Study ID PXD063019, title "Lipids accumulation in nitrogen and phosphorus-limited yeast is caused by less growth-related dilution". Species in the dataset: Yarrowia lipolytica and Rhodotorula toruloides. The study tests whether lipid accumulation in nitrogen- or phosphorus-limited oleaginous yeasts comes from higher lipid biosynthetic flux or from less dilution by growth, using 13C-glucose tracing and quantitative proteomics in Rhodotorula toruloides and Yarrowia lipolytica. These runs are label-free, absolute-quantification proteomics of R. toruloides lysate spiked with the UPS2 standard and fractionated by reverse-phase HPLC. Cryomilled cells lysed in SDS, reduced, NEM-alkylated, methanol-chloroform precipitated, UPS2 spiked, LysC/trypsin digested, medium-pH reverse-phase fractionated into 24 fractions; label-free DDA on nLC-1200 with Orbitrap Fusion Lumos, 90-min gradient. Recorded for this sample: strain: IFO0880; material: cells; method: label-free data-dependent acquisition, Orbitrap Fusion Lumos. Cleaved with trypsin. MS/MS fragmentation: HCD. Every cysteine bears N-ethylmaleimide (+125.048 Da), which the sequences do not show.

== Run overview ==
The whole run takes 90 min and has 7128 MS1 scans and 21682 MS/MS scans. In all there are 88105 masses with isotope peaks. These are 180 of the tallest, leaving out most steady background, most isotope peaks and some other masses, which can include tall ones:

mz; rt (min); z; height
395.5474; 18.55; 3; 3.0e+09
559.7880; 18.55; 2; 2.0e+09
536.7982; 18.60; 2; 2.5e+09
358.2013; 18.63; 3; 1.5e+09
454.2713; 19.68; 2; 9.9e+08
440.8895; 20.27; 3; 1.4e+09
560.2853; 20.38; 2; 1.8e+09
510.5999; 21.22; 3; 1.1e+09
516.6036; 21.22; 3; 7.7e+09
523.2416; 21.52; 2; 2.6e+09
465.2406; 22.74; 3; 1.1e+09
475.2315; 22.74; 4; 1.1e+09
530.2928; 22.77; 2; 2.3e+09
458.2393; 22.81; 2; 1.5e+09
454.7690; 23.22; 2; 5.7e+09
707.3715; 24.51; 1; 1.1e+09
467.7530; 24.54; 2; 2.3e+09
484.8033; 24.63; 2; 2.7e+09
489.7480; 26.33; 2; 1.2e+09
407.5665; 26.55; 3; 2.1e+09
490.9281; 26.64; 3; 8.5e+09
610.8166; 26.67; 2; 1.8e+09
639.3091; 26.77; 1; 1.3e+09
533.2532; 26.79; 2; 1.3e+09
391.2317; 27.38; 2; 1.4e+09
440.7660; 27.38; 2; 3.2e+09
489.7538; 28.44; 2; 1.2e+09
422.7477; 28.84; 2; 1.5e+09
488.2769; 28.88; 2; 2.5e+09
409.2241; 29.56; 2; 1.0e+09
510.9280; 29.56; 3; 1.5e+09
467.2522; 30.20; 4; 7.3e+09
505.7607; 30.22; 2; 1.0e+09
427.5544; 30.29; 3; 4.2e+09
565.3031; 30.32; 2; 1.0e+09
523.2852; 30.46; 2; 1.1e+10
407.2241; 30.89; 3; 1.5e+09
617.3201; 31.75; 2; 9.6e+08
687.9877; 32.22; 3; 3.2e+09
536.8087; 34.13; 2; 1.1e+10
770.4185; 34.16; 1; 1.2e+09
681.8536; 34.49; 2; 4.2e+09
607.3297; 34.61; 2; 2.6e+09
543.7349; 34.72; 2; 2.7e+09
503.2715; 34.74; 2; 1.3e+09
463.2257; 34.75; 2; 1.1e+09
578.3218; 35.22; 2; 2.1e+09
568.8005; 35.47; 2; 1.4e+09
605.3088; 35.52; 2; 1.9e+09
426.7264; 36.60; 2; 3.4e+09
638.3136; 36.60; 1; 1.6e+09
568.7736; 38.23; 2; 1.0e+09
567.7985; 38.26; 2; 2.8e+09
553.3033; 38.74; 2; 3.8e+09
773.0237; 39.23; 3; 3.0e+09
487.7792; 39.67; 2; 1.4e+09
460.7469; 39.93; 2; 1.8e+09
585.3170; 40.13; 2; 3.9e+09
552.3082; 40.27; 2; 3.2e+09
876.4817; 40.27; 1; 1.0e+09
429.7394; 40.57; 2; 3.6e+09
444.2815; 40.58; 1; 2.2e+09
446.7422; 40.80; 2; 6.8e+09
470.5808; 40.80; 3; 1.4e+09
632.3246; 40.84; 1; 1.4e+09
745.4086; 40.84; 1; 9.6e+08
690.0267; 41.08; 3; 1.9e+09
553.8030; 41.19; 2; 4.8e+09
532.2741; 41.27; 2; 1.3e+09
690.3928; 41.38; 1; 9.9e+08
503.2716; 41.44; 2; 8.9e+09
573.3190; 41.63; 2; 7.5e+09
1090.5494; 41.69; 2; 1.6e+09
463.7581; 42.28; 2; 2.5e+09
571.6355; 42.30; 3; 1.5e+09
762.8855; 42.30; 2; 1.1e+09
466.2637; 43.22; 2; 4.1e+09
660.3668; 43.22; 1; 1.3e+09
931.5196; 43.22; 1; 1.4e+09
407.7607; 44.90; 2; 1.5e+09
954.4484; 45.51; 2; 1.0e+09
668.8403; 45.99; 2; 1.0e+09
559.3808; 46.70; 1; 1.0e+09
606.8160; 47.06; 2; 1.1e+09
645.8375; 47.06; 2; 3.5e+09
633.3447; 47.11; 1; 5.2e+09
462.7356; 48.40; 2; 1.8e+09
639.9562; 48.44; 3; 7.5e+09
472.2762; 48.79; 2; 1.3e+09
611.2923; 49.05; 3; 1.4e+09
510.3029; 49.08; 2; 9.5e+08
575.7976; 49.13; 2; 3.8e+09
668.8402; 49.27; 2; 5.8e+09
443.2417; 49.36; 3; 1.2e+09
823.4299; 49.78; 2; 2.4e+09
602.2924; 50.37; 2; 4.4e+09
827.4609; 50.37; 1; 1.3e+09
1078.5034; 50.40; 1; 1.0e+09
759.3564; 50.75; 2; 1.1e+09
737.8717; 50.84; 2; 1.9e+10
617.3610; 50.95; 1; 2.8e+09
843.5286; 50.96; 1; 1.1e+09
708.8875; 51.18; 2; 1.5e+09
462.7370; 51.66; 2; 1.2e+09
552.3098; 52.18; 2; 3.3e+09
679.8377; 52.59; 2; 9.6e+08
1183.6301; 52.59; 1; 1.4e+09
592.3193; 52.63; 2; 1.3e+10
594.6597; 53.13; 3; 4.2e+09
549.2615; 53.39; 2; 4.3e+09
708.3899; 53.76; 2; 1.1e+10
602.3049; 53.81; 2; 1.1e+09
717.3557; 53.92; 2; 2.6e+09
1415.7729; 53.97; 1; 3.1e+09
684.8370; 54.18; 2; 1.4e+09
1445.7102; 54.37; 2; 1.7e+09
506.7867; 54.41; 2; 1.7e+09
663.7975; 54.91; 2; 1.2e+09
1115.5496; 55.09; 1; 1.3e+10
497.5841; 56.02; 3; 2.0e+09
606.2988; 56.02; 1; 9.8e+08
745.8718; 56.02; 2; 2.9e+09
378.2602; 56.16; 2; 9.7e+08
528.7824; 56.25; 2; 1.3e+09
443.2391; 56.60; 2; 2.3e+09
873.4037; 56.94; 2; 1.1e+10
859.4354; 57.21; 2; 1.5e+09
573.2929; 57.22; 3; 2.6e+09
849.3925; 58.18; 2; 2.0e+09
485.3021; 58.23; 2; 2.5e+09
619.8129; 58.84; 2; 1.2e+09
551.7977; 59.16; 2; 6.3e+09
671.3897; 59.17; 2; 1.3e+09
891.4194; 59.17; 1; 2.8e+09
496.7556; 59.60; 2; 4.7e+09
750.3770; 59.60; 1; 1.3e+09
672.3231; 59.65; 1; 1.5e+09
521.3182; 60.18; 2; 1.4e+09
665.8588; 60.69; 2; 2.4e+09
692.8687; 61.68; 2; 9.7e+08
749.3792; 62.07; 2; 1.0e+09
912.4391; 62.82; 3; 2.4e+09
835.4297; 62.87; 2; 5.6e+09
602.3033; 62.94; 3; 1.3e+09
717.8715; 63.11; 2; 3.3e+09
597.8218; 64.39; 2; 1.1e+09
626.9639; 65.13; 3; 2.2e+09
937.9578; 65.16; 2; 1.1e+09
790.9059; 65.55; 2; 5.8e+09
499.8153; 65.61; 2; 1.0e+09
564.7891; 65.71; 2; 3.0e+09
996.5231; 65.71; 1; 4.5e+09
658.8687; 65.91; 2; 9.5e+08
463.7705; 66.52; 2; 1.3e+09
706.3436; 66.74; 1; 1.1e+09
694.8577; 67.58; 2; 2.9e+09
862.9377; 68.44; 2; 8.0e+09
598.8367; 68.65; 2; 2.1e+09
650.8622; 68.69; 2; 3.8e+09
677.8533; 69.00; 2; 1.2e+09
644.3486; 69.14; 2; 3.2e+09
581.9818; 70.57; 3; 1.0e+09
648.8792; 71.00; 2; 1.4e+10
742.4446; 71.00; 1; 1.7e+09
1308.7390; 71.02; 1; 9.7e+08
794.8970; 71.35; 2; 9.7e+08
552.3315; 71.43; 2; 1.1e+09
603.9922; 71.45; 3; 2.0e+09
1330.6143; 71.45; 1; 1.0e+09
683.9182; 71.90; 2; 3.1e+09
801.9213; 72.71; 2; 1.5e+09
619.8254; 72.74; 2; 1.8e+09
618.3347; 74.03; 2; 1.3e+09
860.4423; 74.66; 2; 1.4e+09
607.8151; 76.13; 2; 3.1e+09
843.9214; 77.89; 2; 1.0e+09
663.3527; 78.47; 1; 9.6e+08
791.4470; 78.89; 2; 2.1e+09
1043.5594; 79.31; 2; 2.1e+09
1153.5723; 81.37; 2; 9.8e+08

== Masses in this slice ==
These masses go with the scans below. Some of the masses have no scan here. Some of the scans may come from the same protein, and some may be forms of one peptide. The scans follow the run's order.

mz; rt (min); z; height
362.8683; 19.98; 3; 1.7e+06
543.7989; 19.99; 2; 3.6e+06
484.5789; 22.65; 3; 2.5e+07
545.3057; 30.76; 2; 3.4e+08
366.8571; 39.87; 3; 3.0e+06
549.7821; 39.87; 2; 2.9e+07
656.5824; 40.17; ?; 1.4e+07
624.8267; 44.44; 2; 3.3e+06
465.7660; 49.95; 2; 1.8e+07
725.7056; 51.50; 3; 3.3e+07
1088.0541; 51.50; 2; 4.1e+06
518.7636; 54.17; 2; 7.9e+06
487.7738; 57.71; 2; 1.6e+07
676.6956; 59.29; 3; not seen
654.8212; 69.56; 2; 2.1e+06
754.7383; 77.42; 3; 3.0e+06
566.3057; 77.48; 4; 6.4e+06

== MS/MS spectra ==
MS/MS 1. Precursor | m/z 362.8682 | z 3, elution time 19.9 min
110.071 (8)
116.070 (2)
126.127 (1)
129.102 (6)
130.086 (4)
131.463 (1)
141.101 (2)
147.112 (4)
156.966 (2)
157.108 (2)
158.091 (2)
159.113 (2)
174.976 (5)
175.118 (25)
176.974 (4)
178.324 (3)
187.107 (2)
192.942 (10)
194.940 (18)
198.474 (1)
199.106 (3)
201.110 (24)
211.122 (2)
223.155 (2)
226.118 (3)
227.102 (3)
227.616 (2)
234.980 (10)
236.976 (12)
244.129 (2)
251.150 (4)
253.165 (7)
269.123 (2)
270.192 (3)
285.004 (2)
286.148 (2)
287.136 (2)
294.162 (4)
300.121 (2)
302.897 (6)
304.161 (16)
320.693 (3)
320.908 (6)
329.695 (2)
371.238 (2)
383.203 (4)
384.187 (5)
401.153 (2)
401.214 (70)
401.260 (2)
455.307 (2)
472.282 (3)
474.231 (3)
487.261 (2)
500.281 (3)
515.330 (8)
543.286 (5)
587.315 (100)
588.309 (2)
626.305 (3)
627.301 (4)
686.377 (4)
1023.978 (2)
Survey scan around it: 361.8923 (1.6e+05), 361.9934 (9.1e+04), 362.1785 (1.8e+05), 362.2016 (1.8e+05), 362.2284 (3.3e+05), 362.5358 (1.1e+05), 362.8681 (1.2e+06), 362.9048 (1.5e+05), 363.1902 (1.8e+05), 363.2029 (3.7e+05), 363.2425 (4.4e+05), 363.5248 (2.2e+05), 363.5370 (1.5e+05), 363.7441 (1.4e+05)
Assigned peaks: {"587.32": "b5+", "401.21": "y3+", "175.12": "y1+", "201.11": "y3++", "304.16": "y2+", "253.17": "b2-NH3+", "384.19": "y3-NH3+", "686.38": "b6+", "294.16": "b5++", "383.20": "y3-H2O+", "500.28": "y4+", "270.19": "b2+", "474.23": "internal-RTTD", "227.10": "internal-PE", "472.28": "b4+", "199.11": "internal-PE-CO", "286.15": "y2-H2O+", "287.14": "y2-NH3+", "371.24": "b3+", "487.26": "y8++", "158.09": "y1-NH3+", "157.11": "y1-H2O+"}
Best hit: IRTTDVPER
Estimated confidence: high
From: Transcription elongation factor SPT6 (FGENESH: predicted gene_3.629, A0A0K3CCM4)

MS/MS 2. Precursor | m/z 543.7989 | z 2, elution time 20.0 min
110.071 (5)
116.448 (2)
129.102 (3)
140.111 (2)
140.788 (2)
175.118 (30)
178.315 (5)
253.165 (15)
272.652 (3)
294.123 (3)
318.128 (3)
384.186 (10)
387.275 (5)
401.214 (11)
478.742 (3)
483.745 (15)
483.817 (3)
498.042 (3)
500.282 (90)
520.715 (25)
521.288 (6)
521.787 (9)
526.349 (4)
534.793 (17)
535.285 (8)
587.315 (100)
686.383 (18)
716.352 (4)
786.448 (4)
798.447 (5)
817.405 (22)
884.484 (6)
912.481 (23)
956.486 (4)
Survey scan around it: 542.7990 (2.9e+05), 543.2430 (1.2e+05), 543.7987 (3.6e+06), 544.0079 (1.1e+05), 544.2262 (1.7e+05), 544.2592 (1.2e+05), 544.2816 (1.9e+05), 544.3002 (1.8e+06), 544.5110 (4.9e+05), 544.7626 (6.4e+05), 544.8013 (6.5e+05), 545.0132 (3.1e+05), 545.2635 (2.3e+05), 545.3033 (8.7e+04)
Same neutral mass as scan 1, in a different charge state and at about the same time. The peaks in common include scan 1's b5+, b6+, y1+, y3+ and y4+.
Assigned peaks: {"587.32": "b5+", "500.28": "y4+", "175.12": "y1+", "912.48": "b8+", "817.41": "y7+", "686.38": "b6+", "534.79": "p-H2O++", "253.17": "b2-NH3+", "401.21": "y3+", "384.19": "y3-NH3+", "535.29": "p-NH3++", "884.48": "a8+", "956.49": "y8-NH3+", "716.35": "y6+", "478.74": "y8-NH3++", "318.13": "internal-TTD"}
Best hit: IRTTDVPER
Estimated confidence: high
From: Transcription elongation factor SPT6 (FGENESH: predicted gene_3.629, A0A0K3CCM4)

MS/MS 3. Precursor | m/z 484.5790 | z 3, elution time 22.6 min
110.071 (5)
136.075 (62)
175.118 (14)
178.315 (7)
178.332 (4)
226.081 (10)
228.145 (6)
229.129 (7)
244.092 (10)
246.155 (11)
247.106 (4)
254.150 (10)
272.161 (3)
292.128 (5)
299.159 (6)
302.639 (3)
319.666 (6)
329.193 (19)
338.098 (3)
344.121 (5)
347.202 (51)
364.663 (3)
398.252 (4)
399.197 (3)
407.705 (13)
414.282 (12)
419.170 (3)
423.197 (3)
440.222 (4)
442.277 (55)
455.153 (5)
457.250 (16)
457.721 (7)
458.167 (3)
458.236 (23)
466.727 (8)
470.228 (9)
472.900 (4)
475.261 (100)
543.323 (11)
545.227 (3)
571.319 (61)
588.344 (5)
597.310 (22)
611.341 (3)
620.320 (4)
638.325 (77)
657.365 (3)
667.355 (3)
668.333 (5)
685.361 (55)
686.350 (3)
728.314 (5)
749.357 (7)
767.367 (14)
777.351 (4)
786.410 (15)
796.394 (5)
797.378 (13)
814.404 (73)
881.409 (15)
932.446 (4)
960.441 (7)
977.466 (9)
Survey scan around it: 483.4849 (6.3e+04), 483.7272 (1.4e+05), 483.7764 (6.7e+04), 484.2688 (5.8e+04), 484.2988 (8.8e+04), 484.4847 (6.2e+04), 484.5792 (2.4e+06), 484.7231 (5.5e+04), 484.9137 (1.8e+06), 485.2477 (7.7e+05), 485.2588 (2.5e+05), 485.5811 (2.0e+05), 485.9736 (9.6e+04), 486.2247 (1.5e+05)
Assigned peaks: {"475.26": "y4+", "638.33": "y5+", "814.40": "b7+", "136.08": "imm. Y", "571.32": "b5+", "442.28": "b4+", "685.36": "b6+", "347.20": "y3+", "458.24": "y4-NH3+", "329.19": "b3+", "457.25": "y4-H2O+", "881.41": "y7+", "786.41": "a7+", "767.37": "y6+", "175.12": "y1+", "797.38": "b7-NH3+", "407.71": "b7++", "414.28": "a4+", "543.32": "a5+", "246.16": "y2+", "226.08": "internal-EN-H2O", "244.09": "internal-EN", "977.47": "b8+", "749.36": "y6-H2O+", "960.44": "b8-NH3+", "229.13": "y2-NH3+", "319.67": "y5++", "228.15": "b2+", "668.33": "b6-NH3+", "796.39": "b7-H2O+", "292.13": "internal-YQ", "667.36": "b6-H2O+", "657.37": "a6+"}
Best hit: RATIENEYQTAR
Estimated confidence: high
From: Transcription elongation factor SPT6 (FGENESH: predicted gene_3.629, A0A0K3CCM4)

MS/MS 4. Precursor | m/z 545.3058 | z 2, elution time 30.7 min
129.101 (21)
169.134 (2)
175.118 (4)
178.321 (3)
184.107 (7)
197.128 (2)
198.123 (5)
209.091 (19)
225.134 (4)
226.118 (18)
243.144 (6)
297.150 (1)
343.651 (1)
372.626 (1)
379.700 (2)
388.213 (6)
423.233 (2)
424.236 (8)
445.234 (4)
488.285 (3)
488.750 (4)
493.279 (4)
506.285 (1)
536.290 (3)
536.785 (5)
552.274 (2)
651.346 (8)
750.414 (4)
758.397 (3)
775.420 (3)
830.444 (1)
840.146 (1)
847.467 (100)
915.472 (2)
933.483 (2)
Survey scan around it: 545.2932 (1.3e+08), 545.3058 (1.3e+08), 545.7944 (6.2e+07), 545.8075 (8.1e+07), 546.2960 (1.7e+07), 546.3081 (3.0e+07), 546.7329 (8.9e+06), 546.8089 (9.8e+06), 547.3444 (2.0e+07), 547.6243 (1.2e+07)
Assigned peaks: {"847.47": "y7+", "226.12": "b2-NH3+", "424.24": "y7++", "651.35": "y5+", "243.14": "b2+", "536.79": "p-NH3++", "750.41": "y6+", "175.12": "y1+", "225.13": "b2-H2O+", "488.29": "y8++", "169.13": "internal-PV-CO", "197.13": "internal-PV", "552.27": "y4+", "423.23": "y3+", "830.44": "y7-NH3+"}
Best hit: NKPVVEFTR
Estimated confidence: high
From: Transcription elongation factor SPT6 (FGENESH: predicted gene_3.629, A0A0K3CCM4)

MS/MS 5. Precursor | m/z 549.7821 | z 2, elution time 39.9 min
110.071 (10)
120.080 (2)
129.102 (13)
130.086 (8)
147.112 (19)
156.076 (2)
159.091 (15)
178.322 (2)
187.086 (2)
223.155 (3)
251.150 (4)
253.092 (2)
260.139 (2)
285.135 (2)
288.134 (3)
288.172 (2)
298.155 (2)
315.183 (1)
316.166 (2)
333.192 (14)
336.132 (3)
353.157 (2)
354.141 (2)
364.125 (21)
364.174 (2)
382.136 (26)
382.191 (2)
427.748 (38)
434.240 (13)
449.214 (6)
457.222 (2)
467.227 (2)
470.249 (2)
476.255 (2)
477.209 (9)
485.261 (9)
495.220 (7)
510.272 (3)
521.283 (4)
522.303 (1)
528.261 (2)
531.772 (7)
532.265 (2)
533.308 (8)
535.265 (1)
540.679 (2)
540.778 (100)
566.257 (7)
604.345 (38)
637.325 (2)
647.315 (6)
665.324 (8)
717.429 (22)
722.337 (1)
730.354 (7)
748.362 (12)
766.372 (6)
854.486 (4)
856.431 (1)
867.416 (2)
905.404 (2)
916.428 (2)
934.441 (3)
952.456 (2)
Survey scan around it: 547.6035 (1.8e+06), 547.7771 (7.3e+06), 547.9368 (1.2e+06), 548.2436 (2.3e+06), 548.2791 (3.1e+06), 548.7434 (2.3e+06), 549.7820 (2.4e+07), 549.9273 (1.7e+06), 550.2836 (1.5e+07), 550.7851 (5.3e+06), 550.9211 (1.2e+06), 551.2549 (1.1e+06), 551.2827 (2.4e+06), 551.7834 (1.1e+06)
Assigned peaks: {"540.78": "p-H2O++", "604.35": "y5+", "427.75": "y7++", "382.14": "b3+", "717.43": "y6+", "364.13": "b3-H2O+", "147.11": "y1+", "159.09": "imm. W", "333.19": "y2+", "129.10": "y1-H2O+", "434.24": "y3+", "748.36": "b7-H2O+", "110.07": "imm. H", "477.21": "b4-H2O+", "485.26": "y8++", "130.09": "y1-NH3+", "533.31": "y4+", "665.32": "b6+", "566.26": "b5+", "495.22": "b4+", "766.37": "b7+", "647.32": "b6-H2O+", "854.49": "y7+", "251.15": "internal-HI", "288.13": "internal-TW", "223.16": "internal-HI-CO", "934.44": "b8-H2O+", "467.23": "a4+", "952.46": "b8+", "316.17": "y2-NH3+", "260.14": "internal-TW-CO", "253.09": "internal-DH", "476.26": "y8-H2O++", "354.14": "a3+", "315.18": "y2-H2O+"}
Best hit: EDHIAVTWK
Estimated confidence: high
From: Transcription elongation factor SPT6 (FGENESH: predicted gene_3.629, A0A0K3CCM4)

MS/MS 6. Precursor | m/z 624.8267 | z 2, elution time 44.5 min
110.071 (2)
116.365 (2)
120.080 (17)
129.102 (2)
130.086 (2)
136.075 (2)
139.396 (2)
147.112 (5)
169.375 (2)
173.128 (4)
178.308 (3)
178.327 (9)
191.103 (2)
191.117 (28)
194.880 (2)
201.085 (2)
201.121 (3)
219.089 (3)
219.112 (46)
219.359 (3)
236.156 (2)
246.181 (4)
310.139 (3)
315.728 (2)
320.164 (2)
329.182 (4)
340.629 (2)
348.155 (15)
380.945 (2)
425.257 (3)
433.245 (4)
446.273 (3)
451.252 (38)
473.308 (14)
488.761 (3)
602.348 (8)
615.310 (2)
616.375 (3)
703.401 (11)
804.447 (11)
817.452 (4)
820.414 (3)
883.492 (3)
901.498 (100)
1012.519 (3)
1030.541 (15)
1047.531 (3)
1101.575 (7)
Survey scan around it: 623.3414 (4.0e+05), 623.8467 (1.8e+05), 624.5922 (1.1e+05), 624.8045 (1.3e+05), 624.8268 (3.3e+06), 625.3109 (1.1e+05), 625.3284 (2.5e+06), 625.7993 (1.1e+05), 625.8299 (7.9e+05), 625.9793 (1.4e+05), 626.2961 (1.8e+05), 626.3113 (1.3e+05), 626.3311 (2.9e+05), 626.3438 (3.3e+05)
Assigned peaks: {"901.50": "y8+", "219.11": "b2+", "451.25": "y8++", "191.12": "a2+", "120.08": "imm. F", "1030.54": "y9+", "348.16": "b3+", "1101.58": "y10+", "147.11": "y1+", "883.49": "y8-H2O+", "320.16": "a3+", "130.09": "y1-NH3+", "201.09": "internal-AE", "129.10": "y1-H2O+"}
Best hit: FAELGIDDLQK
Estimated confidence: medium
From: SNF2 family N-terminal domain-domain-containing protein (B0I71DRAFT_161233, A0A371BYZ1, Yarrowia lipolytica), if the peptide is right

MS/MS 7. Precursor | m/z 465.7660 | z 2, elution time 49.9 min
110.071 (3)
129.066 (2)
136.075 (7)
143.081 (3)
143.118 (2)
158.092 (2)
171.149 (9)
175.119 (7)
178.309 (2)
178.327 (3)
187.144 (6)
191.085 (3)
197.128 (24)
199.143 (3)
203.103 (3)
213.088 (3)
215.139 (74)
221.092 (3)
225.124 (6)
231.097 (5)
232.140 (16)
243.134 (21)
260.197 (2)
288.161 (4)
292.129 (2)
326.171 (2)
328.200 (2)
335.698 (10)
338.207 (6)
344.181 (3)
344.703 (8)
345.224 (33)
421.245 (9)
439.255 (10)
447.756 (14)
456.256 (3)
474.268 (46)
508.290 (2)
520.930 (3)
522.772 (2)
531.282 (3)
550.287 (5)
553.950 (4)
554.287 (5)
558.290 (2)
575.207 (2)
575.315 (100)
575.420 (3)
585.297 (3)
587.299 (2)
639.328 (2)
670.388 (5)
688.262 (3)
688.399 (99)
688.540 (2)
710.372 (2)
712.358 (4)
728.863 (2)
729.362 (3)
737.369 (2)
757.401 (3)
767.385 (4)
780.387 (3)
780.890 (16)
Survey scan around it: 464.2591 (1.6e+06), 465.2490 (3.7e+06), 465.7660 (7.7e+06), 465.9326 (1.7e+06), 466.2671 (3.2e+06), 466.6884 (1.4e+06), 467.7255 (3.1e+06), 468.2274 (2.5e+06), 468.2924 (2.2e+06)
Assigned peaks: {"575.32": "y5+", "688.40": "y6+", "215.14": "a2+", "474.27": "y4+", "345.22": "y3+", "243.13": "b2+", "232.14": "y2+", "335.70": "y6-H2O++", "439.26": "b4-H2O+", "344.70": "y6++", "175.12": "y1+", "225.12": "b2-H2O+", "338.21": "b3-H2O+", "231.10": "internal-TE", "670.39": "y6-H2O+", "288.16": "y5++", "213.09": "internal-TE-H2O", "456.26": "y4-H2O+", "203.10": "internal-TE-CO", "344.18": "internal-LTE", "326.17": "internal-LTE-H2O", "558.29": "y5-NH3+", "158.09": "y1-NH3+", "328.20": "y3-NH3+"}
Best hit: EILTELGR
Estimated confidence: fairly high
From: hydroxymethylbilane synthase (FGENESH: predicted gene_6.213, A0A0K3CFZ1)

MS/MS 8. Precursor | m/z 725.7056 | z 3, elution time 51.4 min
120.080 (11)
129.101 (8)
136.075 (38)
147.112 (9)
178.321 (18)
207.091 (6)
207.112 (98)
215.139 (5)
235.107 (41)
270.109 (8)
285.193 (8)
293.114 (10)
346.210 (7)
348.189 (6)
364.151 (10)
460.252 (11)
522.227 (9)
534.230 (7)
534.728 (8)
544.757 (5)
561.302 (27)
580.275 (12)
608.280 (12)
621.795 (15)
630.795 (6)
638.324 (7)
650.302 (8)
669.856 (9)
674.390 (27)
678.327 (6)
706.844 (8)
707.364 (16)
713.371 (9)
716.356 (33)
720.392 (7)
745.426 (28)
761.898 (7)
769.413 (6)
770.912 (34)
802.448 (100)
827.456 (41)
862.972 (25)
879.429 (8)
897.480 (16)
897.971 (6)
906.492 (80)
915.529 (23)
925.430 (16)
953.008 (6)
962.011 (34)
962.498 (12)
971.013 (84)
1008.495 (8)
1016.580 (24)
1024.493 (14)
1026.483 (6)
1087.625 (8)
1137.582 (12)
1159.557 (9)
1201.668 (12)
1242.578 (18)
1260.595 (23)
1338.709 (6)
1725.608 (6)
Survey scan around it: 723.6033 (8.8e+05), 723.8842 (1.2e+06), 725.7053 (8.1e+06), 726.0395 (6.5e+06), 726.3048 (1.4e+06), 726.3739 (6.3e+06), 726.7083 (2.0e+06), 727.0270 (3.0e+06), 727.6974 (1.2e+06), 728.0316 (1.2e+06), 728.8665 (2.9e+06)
Assigned peaks: {"802.45": "y8+", "207.11": "a2+", "971.01": "y19++", "906.49": "y18++", "235.11": "b2+", "827.46": "y16++", "136.08": "imm. Y", "962.01": "y19-H2O++", "770.91": "y15++", "745.43": "y7+", "674.39": "y6+", "561.30": "y5+", "862.97": "y17++", "1016.58": "y10+", "1260.60": "b12+", "915.53": "y9+", "1242.58": "b12-H2O+", "897.48": "y18-H2O++", "621.80": "b12-H2O++", "580.28": "b11++", "1201.67": "y12+", "962.50": "y19-NH3++", "460.25": "y4+", "364.15": "b3+", "293.11": "internal-YE", "522.23": "b5+", "147.11": "y1+", "669.86": "y13++", "1159.56": "b11+", "1087.63": "y11+", "129.10": "y1-H2O+", "706.84": "b14-H2O++", "720.39": "y14++", "761.90": "y15-H2O++", "346.21": "y3+", "897.97": "y18-NH3++", "630.80": "b12++", "678.33": "b13-H2O++", "1338.71": "y13+", "215.14": "internal-IT", "544.76": "b10++"}
Best hit: AYESAITTHNATLGALTNAQK
Estimated confidence: high
From: Exocyst complex component Sec8 (FGENESH: predicted gene_5.534, A0A0K3CDX6)

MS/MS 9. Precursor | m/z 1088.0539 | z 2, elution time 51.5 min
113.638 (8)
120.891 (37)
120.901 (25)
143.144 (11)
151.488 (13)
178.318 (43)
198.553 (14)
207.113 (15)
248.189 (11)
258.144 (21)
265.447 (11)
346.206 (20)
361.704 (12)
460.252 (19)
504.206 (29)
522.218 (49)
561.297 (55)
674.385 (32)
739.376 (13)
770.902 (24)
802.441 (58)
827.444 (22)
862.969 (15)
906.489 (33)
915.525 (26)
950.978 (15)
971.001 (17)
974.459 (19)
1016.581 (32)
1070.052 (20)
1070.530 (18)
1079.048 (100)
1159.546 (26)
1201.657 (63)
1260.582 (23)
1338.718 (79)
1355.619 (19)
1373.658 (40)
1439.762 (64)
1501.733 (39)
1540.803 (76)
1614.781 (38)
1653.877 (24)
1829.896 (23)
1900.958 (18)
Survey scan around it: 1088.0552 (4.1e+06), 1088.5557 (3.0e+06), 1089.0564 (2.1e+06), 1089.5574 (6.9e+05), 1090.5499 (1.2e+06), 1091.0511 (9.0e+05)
The same neutral mass as scan 8, at another charge and at about the same time. The peaks in common include scan 8's y10+, y12+, y13+, y15++, y16++, y17++, y18++ and y19++.
Assigned peaks: {"1079.05": "p-H2O++", "1338.72": "y13+", "1540.80": "y15+", "1439.76": "y14+", "1201.66": "y12+", "802.44": "y8+", "561.30": "y5+", "522.22": "b5+", "1373.66": "b13+", "1501.73": "b15+", "1614.78": "b16+", "906.49": "y18++", "1016.58": "y10+", "674.39": "y6+", "504.21": "b5-H2O+", "1159.55": "b11+", "915.53": "y9+", "1653.88": "y16+", "770.90": "y15++", "1260.58": "b12+", "1829.90": "b18+", "827.44": "y16++", "258.14": "y2-NH3+", "346.21": "y3+", "460.25": "y4+", "974.46": "b9+", "1900.96": "b19+", "971.00": "y19++", "950.98": "b19++", "862.97": "y17++", "207.11": "a2+"}
Best hit: AYESAITTHNATLGALTNAQK
Estimated confidence: high
From: Exocyst complex component Sec8 (FGENESH: predicted gene_5.534, A0A0K3CDX6)

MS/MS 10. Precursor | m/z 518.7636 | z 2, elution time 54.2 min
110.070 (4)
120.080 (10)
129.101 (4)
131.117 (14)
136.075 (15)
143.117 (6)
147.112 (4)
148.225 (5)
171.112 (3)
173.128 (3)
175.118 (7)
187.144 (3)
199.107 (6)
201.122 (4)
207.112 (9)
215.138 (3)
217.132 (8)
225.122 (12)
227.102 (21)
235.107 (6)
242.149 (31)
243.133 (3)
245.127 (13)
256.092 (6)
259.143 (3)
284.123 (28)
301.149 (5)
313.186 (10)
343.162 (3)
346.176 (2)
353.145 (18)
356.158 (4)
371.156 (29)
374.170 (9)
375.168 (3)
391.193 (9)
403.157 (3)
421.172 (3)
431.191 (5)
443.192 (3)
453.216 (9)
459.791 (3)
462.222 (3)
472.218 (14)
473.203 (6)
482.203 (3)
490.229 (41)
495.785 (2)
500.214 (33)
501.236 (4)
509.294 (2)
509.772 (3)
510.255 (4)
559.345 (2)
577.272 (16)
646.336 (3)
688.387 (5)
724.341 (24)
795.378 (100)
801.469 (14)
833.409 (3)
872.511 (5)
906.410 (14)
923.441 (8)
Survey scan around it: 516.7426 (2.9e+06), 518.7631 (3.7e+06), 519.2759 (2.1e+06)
Assigned peaks: {"795.38": "y6+", "242.15": "b2+", "724.34": "y5+", "577.27": "y4+", "906.41": "y7-NH3+", "225.12": "b2-NH3+", "313.19": "b3+", "120.08": "imm. F", "374.17": "y3-NH3+", "391.19": "y3+", "453.22": "y7-H2O++", "923.44": "y7+", "175.12": "y1+", "510.26": "p-NH3++", "646.34": "b5+", "462.22": "y7++"}
Best hit: LQAFWSER
Estimated confidence: high
From: RHTO0S01e14334g1_1 (RHTO0S_01e14334g, A0A061AEW0)

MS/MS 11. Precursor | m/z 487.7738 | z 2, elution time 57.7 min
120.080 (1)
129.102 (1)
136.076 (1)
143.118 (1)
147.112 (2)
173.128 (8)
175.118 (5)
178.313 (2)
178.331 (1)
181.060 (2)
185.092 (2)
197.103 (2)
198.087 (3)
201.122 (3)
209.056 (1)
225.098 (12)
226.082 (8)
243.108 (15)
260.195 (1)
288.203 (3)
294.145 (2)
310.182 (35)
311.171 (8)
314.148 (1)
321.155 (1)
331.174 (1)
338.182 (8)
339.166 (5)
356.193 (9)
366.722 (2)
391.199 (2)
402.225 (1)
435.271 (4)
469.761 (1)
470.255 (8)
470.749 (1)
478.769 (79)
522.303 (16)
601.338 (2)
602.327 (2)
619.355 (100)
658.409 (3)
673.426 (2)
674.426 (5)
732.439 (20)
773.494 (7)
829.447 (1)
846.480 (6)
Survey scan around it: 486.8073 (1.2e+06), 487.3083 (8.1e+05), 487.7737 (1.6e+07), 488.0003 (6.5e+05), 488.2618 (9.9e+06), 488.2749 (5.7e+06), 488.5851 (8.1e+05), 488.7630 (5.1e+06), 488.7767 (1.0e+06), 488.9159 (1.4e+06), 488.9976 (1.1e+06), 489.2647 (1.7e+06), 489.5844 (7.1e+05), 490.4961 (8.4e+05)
Assigned peaks: {"619.36": "y5+", "478.77": "p-H2O++", "310.18": "y5++", "732.44": "y6+", "522.30": "y4+", "243.11": "b2+", "225.10": "b2-H2O+", "356.19": "b3+", "226.08": "b2-NH3+", "338.18": "b3-H2O+", "846.48": "y7+", "339.17": "b3-NH3+", "175.12": "y1+", "435.27": "y3+", "288.20": "y2+", "366.72": "y6++", "602.33": "y5-NH3+", "185.09": "internal-PS", "601.34": "y5-H2O+", "120.08": "imm. F", "829.45": "y7-NH3+"}
Best hit: QNLPSFLR
Estimated confidence: high
From: Exocyst complex component Sec8 (FGENESH: predicted gene_5.534, A0A0K3CDX6)

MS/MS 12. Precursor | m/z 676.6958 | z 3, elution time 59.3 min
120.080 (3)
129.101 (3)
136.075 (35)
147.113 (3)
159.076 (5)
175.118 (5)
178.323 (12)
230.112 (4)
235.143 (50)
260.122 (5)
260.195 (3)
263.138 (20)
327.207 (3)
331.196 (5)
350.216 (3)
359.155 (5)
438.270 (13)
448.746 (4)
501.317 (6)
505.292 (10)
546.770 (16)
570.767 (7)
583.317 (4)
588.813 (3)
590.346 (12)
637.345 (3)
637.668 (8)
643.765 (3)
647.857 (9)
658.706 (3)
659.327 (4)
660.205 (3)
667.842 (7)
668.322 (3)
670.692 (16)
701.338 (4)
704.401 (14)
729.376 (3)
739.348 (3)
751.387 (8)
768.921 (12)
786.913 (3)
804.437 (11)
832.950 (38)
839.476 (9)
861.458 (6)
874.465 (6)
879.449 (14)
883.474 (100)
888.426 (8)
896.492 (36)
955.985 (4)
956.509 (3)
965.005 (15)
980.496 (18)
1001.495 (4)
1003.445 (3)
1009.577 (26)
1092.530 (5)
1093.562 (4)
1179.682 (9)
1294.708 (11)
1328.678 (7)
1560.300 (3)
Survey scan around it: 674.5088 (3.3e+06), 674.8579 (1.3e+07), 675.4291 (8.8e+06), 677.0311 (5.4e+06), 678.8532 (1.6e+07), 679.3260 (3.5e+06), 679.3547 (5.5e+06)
Assigned peaks: {"883.47": "y18++", "235.14": "a2+", "832.95": "y17++", "896.49": "y9+", "136.08": "imm. Y", "1009.58": "y10+", "263.14": "b2+", "670.69": "p-H2O+++", "965.01": "y19++", "704.40": "y14++", "438.27": "y4+", "768.92": "y15++", "590.35": "y12++", "1294.71": "y13+", "804.44": "y16++", "505.29": "y10++", "1179.68": "y12+", "647.86": "y13++", "839.48": "y8+", "874.47": "y18-H2O++", "359.16": "internal-TGAE", "1001.50": "b10-H2O+", "230.11": "internal-TGA", "448.75": "y9++", "147.11": "y1+", "129.10": "y1-H2O+"}
Best hit: VYTGAEIDGILGGSTRPPPK
Estimated confidence: high
From: BY PROTMAP: gi|647396024|emb|CDR38046.1| RHTO0S03e02322g1_1 [Rhodosporidium toruloides] (FGENESH: predicted gene_8.126, A0A0K3CIV1)
Likely interfering peptide: TGTLTQNAMLFR/2 at m/z 676.85, with b2+ 159.08, y1+ 175.12, b3+ 260.12, y5+ 637.35, y6+ 751.39, y7+ 879.45, y8+ 980.50

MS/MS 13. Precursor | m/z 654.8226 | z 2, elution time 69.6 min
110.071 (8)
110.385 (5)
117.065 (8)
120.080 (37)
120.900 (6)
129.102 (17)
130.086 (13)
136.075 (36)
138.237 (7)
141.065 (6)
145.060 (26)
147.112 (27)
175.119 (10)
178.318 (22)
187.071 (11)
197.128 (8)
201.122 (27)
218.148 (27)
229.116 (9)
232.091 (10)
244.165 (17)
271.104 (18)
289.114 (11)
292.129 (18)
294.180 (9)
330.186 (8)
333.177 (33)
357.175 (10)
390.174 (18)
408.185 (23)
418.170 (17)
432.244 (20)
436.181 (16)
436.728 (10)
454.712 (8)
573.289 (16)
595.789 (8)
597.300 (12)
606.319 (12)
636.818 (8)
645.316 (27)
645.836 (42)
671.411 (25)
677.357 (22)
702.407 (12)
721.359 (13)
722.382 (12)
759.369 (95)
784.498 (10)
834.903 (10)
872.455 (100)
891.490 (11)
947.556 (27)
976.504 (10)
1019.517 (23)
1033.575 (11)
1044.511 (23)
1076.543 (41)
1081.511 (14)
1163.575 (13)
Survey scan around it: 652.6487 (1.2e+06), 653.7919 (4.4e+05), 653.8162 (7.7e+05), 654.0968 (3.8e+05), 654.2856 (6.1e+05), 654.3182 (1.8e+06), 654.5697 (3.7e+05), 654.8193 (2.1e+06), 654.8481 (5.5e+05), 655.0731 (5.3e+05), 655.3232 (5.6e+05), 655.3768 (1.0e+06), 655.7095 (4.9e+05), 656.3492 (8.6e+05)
Assigned peaks: {"872.46": "y7+", "759.37": "y6+", "1076.54": "y9+", "120.08": "imm. F", "333.18": "y3+", "218.15": "y2+", "201.12": "y2-NH3+", "147.11": "y1+", "645.32": "p-H2O++", "145.06": "b2+", "1019.52": "y8+", "408.19": "a5+", "432.24": "y4+", "271.10": "b4-H2O+", "292.13": "internal-SGF", "418.17": "b5-H2O+", "129.10": "y1-H2O+", "573.29": "y10-H2O++", "436.18": "b5+", "1163.58": "y10+", "130.09": "y1-NH3+", "289.11": "b4+", "187.07": "internal-DA", "232.09": "b3+", "436.73": "y7++", "117.07": "a2+"}
Best hit: SGSGFLCVVDAK isolated at M+1
Estimated confidence: high
From: a variant or close relative of BY PROTMAP: gi|647396024|emb|CDR38046.1| RHTO0S03e02322g1_1 [Rhodosporidium toruloides] (FGENESH: predicted gene_8.126, A0A0K3CIV1)

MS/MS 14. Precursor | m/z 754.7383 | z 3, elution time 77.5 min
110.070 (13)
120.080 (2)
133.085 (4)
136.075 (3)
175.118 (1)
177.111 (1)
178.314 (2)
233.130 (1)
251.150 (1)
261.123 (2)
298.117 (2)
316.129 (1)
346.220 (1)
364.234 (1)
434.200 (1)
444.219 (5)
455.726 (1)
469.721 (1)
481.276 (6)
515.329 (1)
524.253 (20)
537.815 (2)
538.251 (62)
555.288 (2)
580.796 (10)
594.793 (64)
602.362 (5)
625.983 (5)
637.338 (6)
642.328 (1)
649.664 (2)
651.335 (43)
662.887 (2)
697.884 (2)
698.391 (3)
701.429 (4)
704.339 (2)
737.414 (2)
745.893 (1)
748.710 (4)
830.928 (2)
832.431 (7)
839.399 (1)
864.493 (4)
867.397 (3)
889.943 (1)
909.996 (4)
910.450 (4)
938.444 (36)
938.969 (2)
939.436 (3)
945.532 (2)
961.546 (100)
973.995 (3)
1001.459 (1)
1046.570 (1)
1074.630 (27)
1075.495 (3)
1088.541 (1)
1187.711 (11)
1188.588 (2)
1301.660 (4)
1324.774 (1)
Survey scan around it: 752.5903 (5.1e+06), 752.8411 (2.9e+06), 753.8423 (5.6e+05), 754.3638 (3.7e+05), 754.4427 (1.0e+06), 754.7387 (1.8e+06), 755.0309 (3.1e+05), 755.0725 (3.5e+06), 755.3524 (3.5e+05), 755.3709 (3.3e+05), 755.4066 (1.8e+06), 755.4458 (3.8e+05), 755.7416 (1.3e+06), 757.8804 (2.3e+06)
Assigned peaks: {"961.55": "y9+", "594.79": "b10++", "538.25": "b9++", "651.34": "b11++", "938.44": "b8+", "1074.63": "y10+", "110.07": "imm. H", "1187.71": "y11+", "481.28": "y9++", "444.22": "b4+", "602.36": "y6+", "910.00": "y16++", "1301.66": "b11+", "864.49": "y8+", "701.43": "y7+", "867.40": "b7+", "136.08": "imm. Y", "1075.50": "b9+", "1188.59": "b10+", "662.89": "y12++", "537.82": "y10++", "261.12": "internal-PY", "704.34": "b6+", "830.93": "b14++", "515.33": "y5+", "233.13": "internal-PY-CO", "642.33": "b11-H2O++", "175.12": "y1+", "364.23": "internal-HLL", "469.72": "b8++", "434.20": "b7++", "839.40": "a7+", "251.15": "internal-HL", "1324.77": "y12+"}
Best hit: ATRDPYYAHLLPYVSGLGLR
Estimated confidence: high
From: Transcription elongation factor SPT6 (FGENESH: predicted gene_3.629, A0A0K3CCM4)

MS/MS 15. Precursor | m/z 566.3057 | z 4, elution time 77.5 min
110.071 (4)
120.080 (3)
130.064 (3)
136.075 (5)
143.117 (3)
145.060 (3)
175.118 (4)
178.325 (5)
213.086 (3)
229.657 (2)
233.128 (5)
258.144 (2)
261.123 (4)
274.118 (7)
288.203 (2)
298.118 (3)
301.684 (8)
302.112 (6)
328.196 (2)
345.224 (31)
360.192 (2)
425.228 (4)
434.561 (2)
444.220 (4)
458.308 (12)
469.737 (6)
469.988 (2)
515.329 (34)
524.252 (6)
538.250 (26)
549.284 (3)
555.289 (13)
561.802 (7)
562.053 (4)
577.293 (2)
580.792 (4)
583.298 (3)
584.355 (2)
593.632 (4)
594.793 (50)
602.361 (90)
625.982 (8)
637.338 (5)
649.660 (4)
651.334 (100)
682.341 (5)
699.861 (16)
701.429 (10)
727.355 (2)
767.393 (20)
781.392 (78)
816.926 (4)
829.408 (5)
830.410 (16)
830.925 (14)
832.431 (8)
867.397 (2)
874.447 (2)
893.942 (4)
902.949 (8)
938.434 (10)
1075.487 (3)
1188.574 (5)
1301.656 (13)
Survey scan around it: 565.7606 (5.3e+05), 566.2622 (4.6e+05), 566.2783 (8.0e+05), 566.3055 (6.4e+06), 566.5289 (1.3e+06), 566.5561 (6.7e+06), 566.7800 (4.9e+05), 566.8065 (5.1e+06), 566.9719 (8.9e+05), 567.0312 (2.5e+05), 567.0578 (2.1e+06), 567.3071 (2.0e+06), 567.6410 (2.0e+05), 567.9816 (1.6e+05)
The same neutral mass as scan 14, in a different charge state and at about the same time. The peaks in common include scan 14's b10++, b11+, b11++, b14++, y1+, y5+, y6+ and y7+.
Assigned peaks: {"651.33": "b11++", "602.36": "y6+", "781.39": "b13++", "594.79": "b10++", "515.33": "y5+", "345.22": "y3+", "538.25": "b9++", "699.86": "b12++", "830.93": "b14++", "1301.66": "b11+", "458.31": "y4+", "938.43": "b8+", "701.43": "y7+", "902.95": "b16++", "301.68": "y6++", "561.80": "p-H2O++++", "233.13": "internal-PY-CO", "1188.57": "b10+", "136.08": "imm. Y", "261.12": "internal-PY", "175.12": "y1+", "444.22": "b4+", "110.07": "imm. H", "893.94": "b16-H2O++", "562.05": "p-NH3++++", "145.06": "internal-SG", "213.09": "internal-DP", "1075.49": "b9+", "583.30": "b15+++", "360.19": "internal-PYV", "434.56": "b11+++", "328.20": "y3-NH3+", "584.36": "y6-H2O+", "229.66": "y4++", "288.20": "y2+", "874.45": "b15++", "867.40": "b7+", "258.14": "internal-SGL"}
Best hit: ATRDPYYAHLLPYVSGLGLR
Estimated confidence: high
From: Transcription elongation factor SPT6 (FGENESH: predicted gene_3.629, A0A0K3CCM4)

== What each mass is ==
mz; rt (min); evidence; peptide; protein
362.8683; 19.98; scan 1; IRTTDVPER; Transcription elongation factor SPT6 (A0A0K3CCM4)
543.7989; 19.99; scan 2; IRTTDVPER; Transcription elongation factor SPT6 (A0A0K3CCM4)
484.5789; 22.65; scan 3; RATIENEYQTAR; Transcription elongation factor SPT6 (A0A0K3CCM4)
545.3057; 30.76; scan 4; NKPVVEFTR; Transcription elongation factor SPT6 (A0A0K3CCM4)
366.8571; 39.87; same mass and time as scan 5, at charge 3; EDHIAVTWK; Transcription elongation factor SPT6 (A0A0K3CCM4)
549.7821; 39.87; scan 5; EDHIAVTWK; Transcription elongation factor SPT6 (A0A0K3CCM4)
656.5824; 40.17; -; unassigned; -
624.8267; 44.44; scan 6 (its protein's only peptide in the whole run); FAELGIDDLQK (uncertain); SNF2 family N-terminal domain-domain-containing protein (A0A371BYZ1), if the peptide is right (rests on one peptide)
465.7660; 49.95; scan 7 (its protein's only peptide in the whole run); EILTELGR; hydroxymethylbilane synthase (A0A0K3CFZ1) (rests on one peptide)
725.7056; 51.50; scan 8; AYESAITTHNATLGALTNAQK; Exocyst complex component Sec8 (A0A0K3CDX6)
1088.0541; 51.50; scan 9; AYESAITTHNATLGALTNAQK; Exocyst complex component Sec8 (A0A0K3CDX6)
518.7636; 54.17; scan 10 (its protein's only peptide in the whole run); LQAFWSER; RHTO0S01e14334g1_1 (A0A061AEW0) (rests on one peptide)
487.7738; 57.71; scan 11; QNLPSFLR; Exocyst complex component Sec8 (A0A0K3CDX6)
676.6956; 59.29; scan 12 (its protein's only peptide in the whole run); VYTGAEIDGILGGSTRPPPK; BY PROTMAP: gi|647396024|emb|CDR38046.1| RHTO0S03e02322g1_1 [Rhodosporidium toruloides] (A0A0K3CIV1) (rests on one peptide)
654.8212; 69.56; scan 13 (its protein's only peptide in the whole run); SGSGFLCVVDAK isolated at M+1; a variant or close relative of BY PROTMAP: gi|647396024|emb|CDR38046.1| RHTO0S03e02322g1_1 [Rhodosporidium toruloides] (A0A0K3CIV1) (rests on one peptide)
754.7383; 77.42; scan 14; ATRDPYYAHLLPYVSGLGLR; Transcription elongation factor SPT6 (A0A0K3CCM4)
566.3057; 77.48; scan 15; ATRDPYYAHLLPYVSGLGLR; Transcription elongation factor SPT6 (A0A0K3CCM4)

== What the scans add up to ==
- Scans 1, 2, 3, 4, 5, 14 and 15: 5 peptides of Transcription elongation factor SPT6 (FGENESH: predicted gene_3.629, A0A0K3CCM4). These scans cover residues 270-278, 492-503, 618-626, 953-972 and 1296-1304 of its 1558 residues.
- Scans 8, 9 and 11: 2 peptides of Exocyst complex component Sec8 (FGENESH: predicted gene_5.534, A0A0K3CDX6). These scans cover residues 318-325 and 353-373 of its 1472 residues.
- Scans 12 and 13: 2 peptides of BY PROTMAP: gi|647396024|emb|CDR38046.1| RHTO0S03e02322g1_1 [Rhodosporidium toruloides] (FGENESH: predicted gene_8.126, A0A0K3CIV1) or of its close relatives.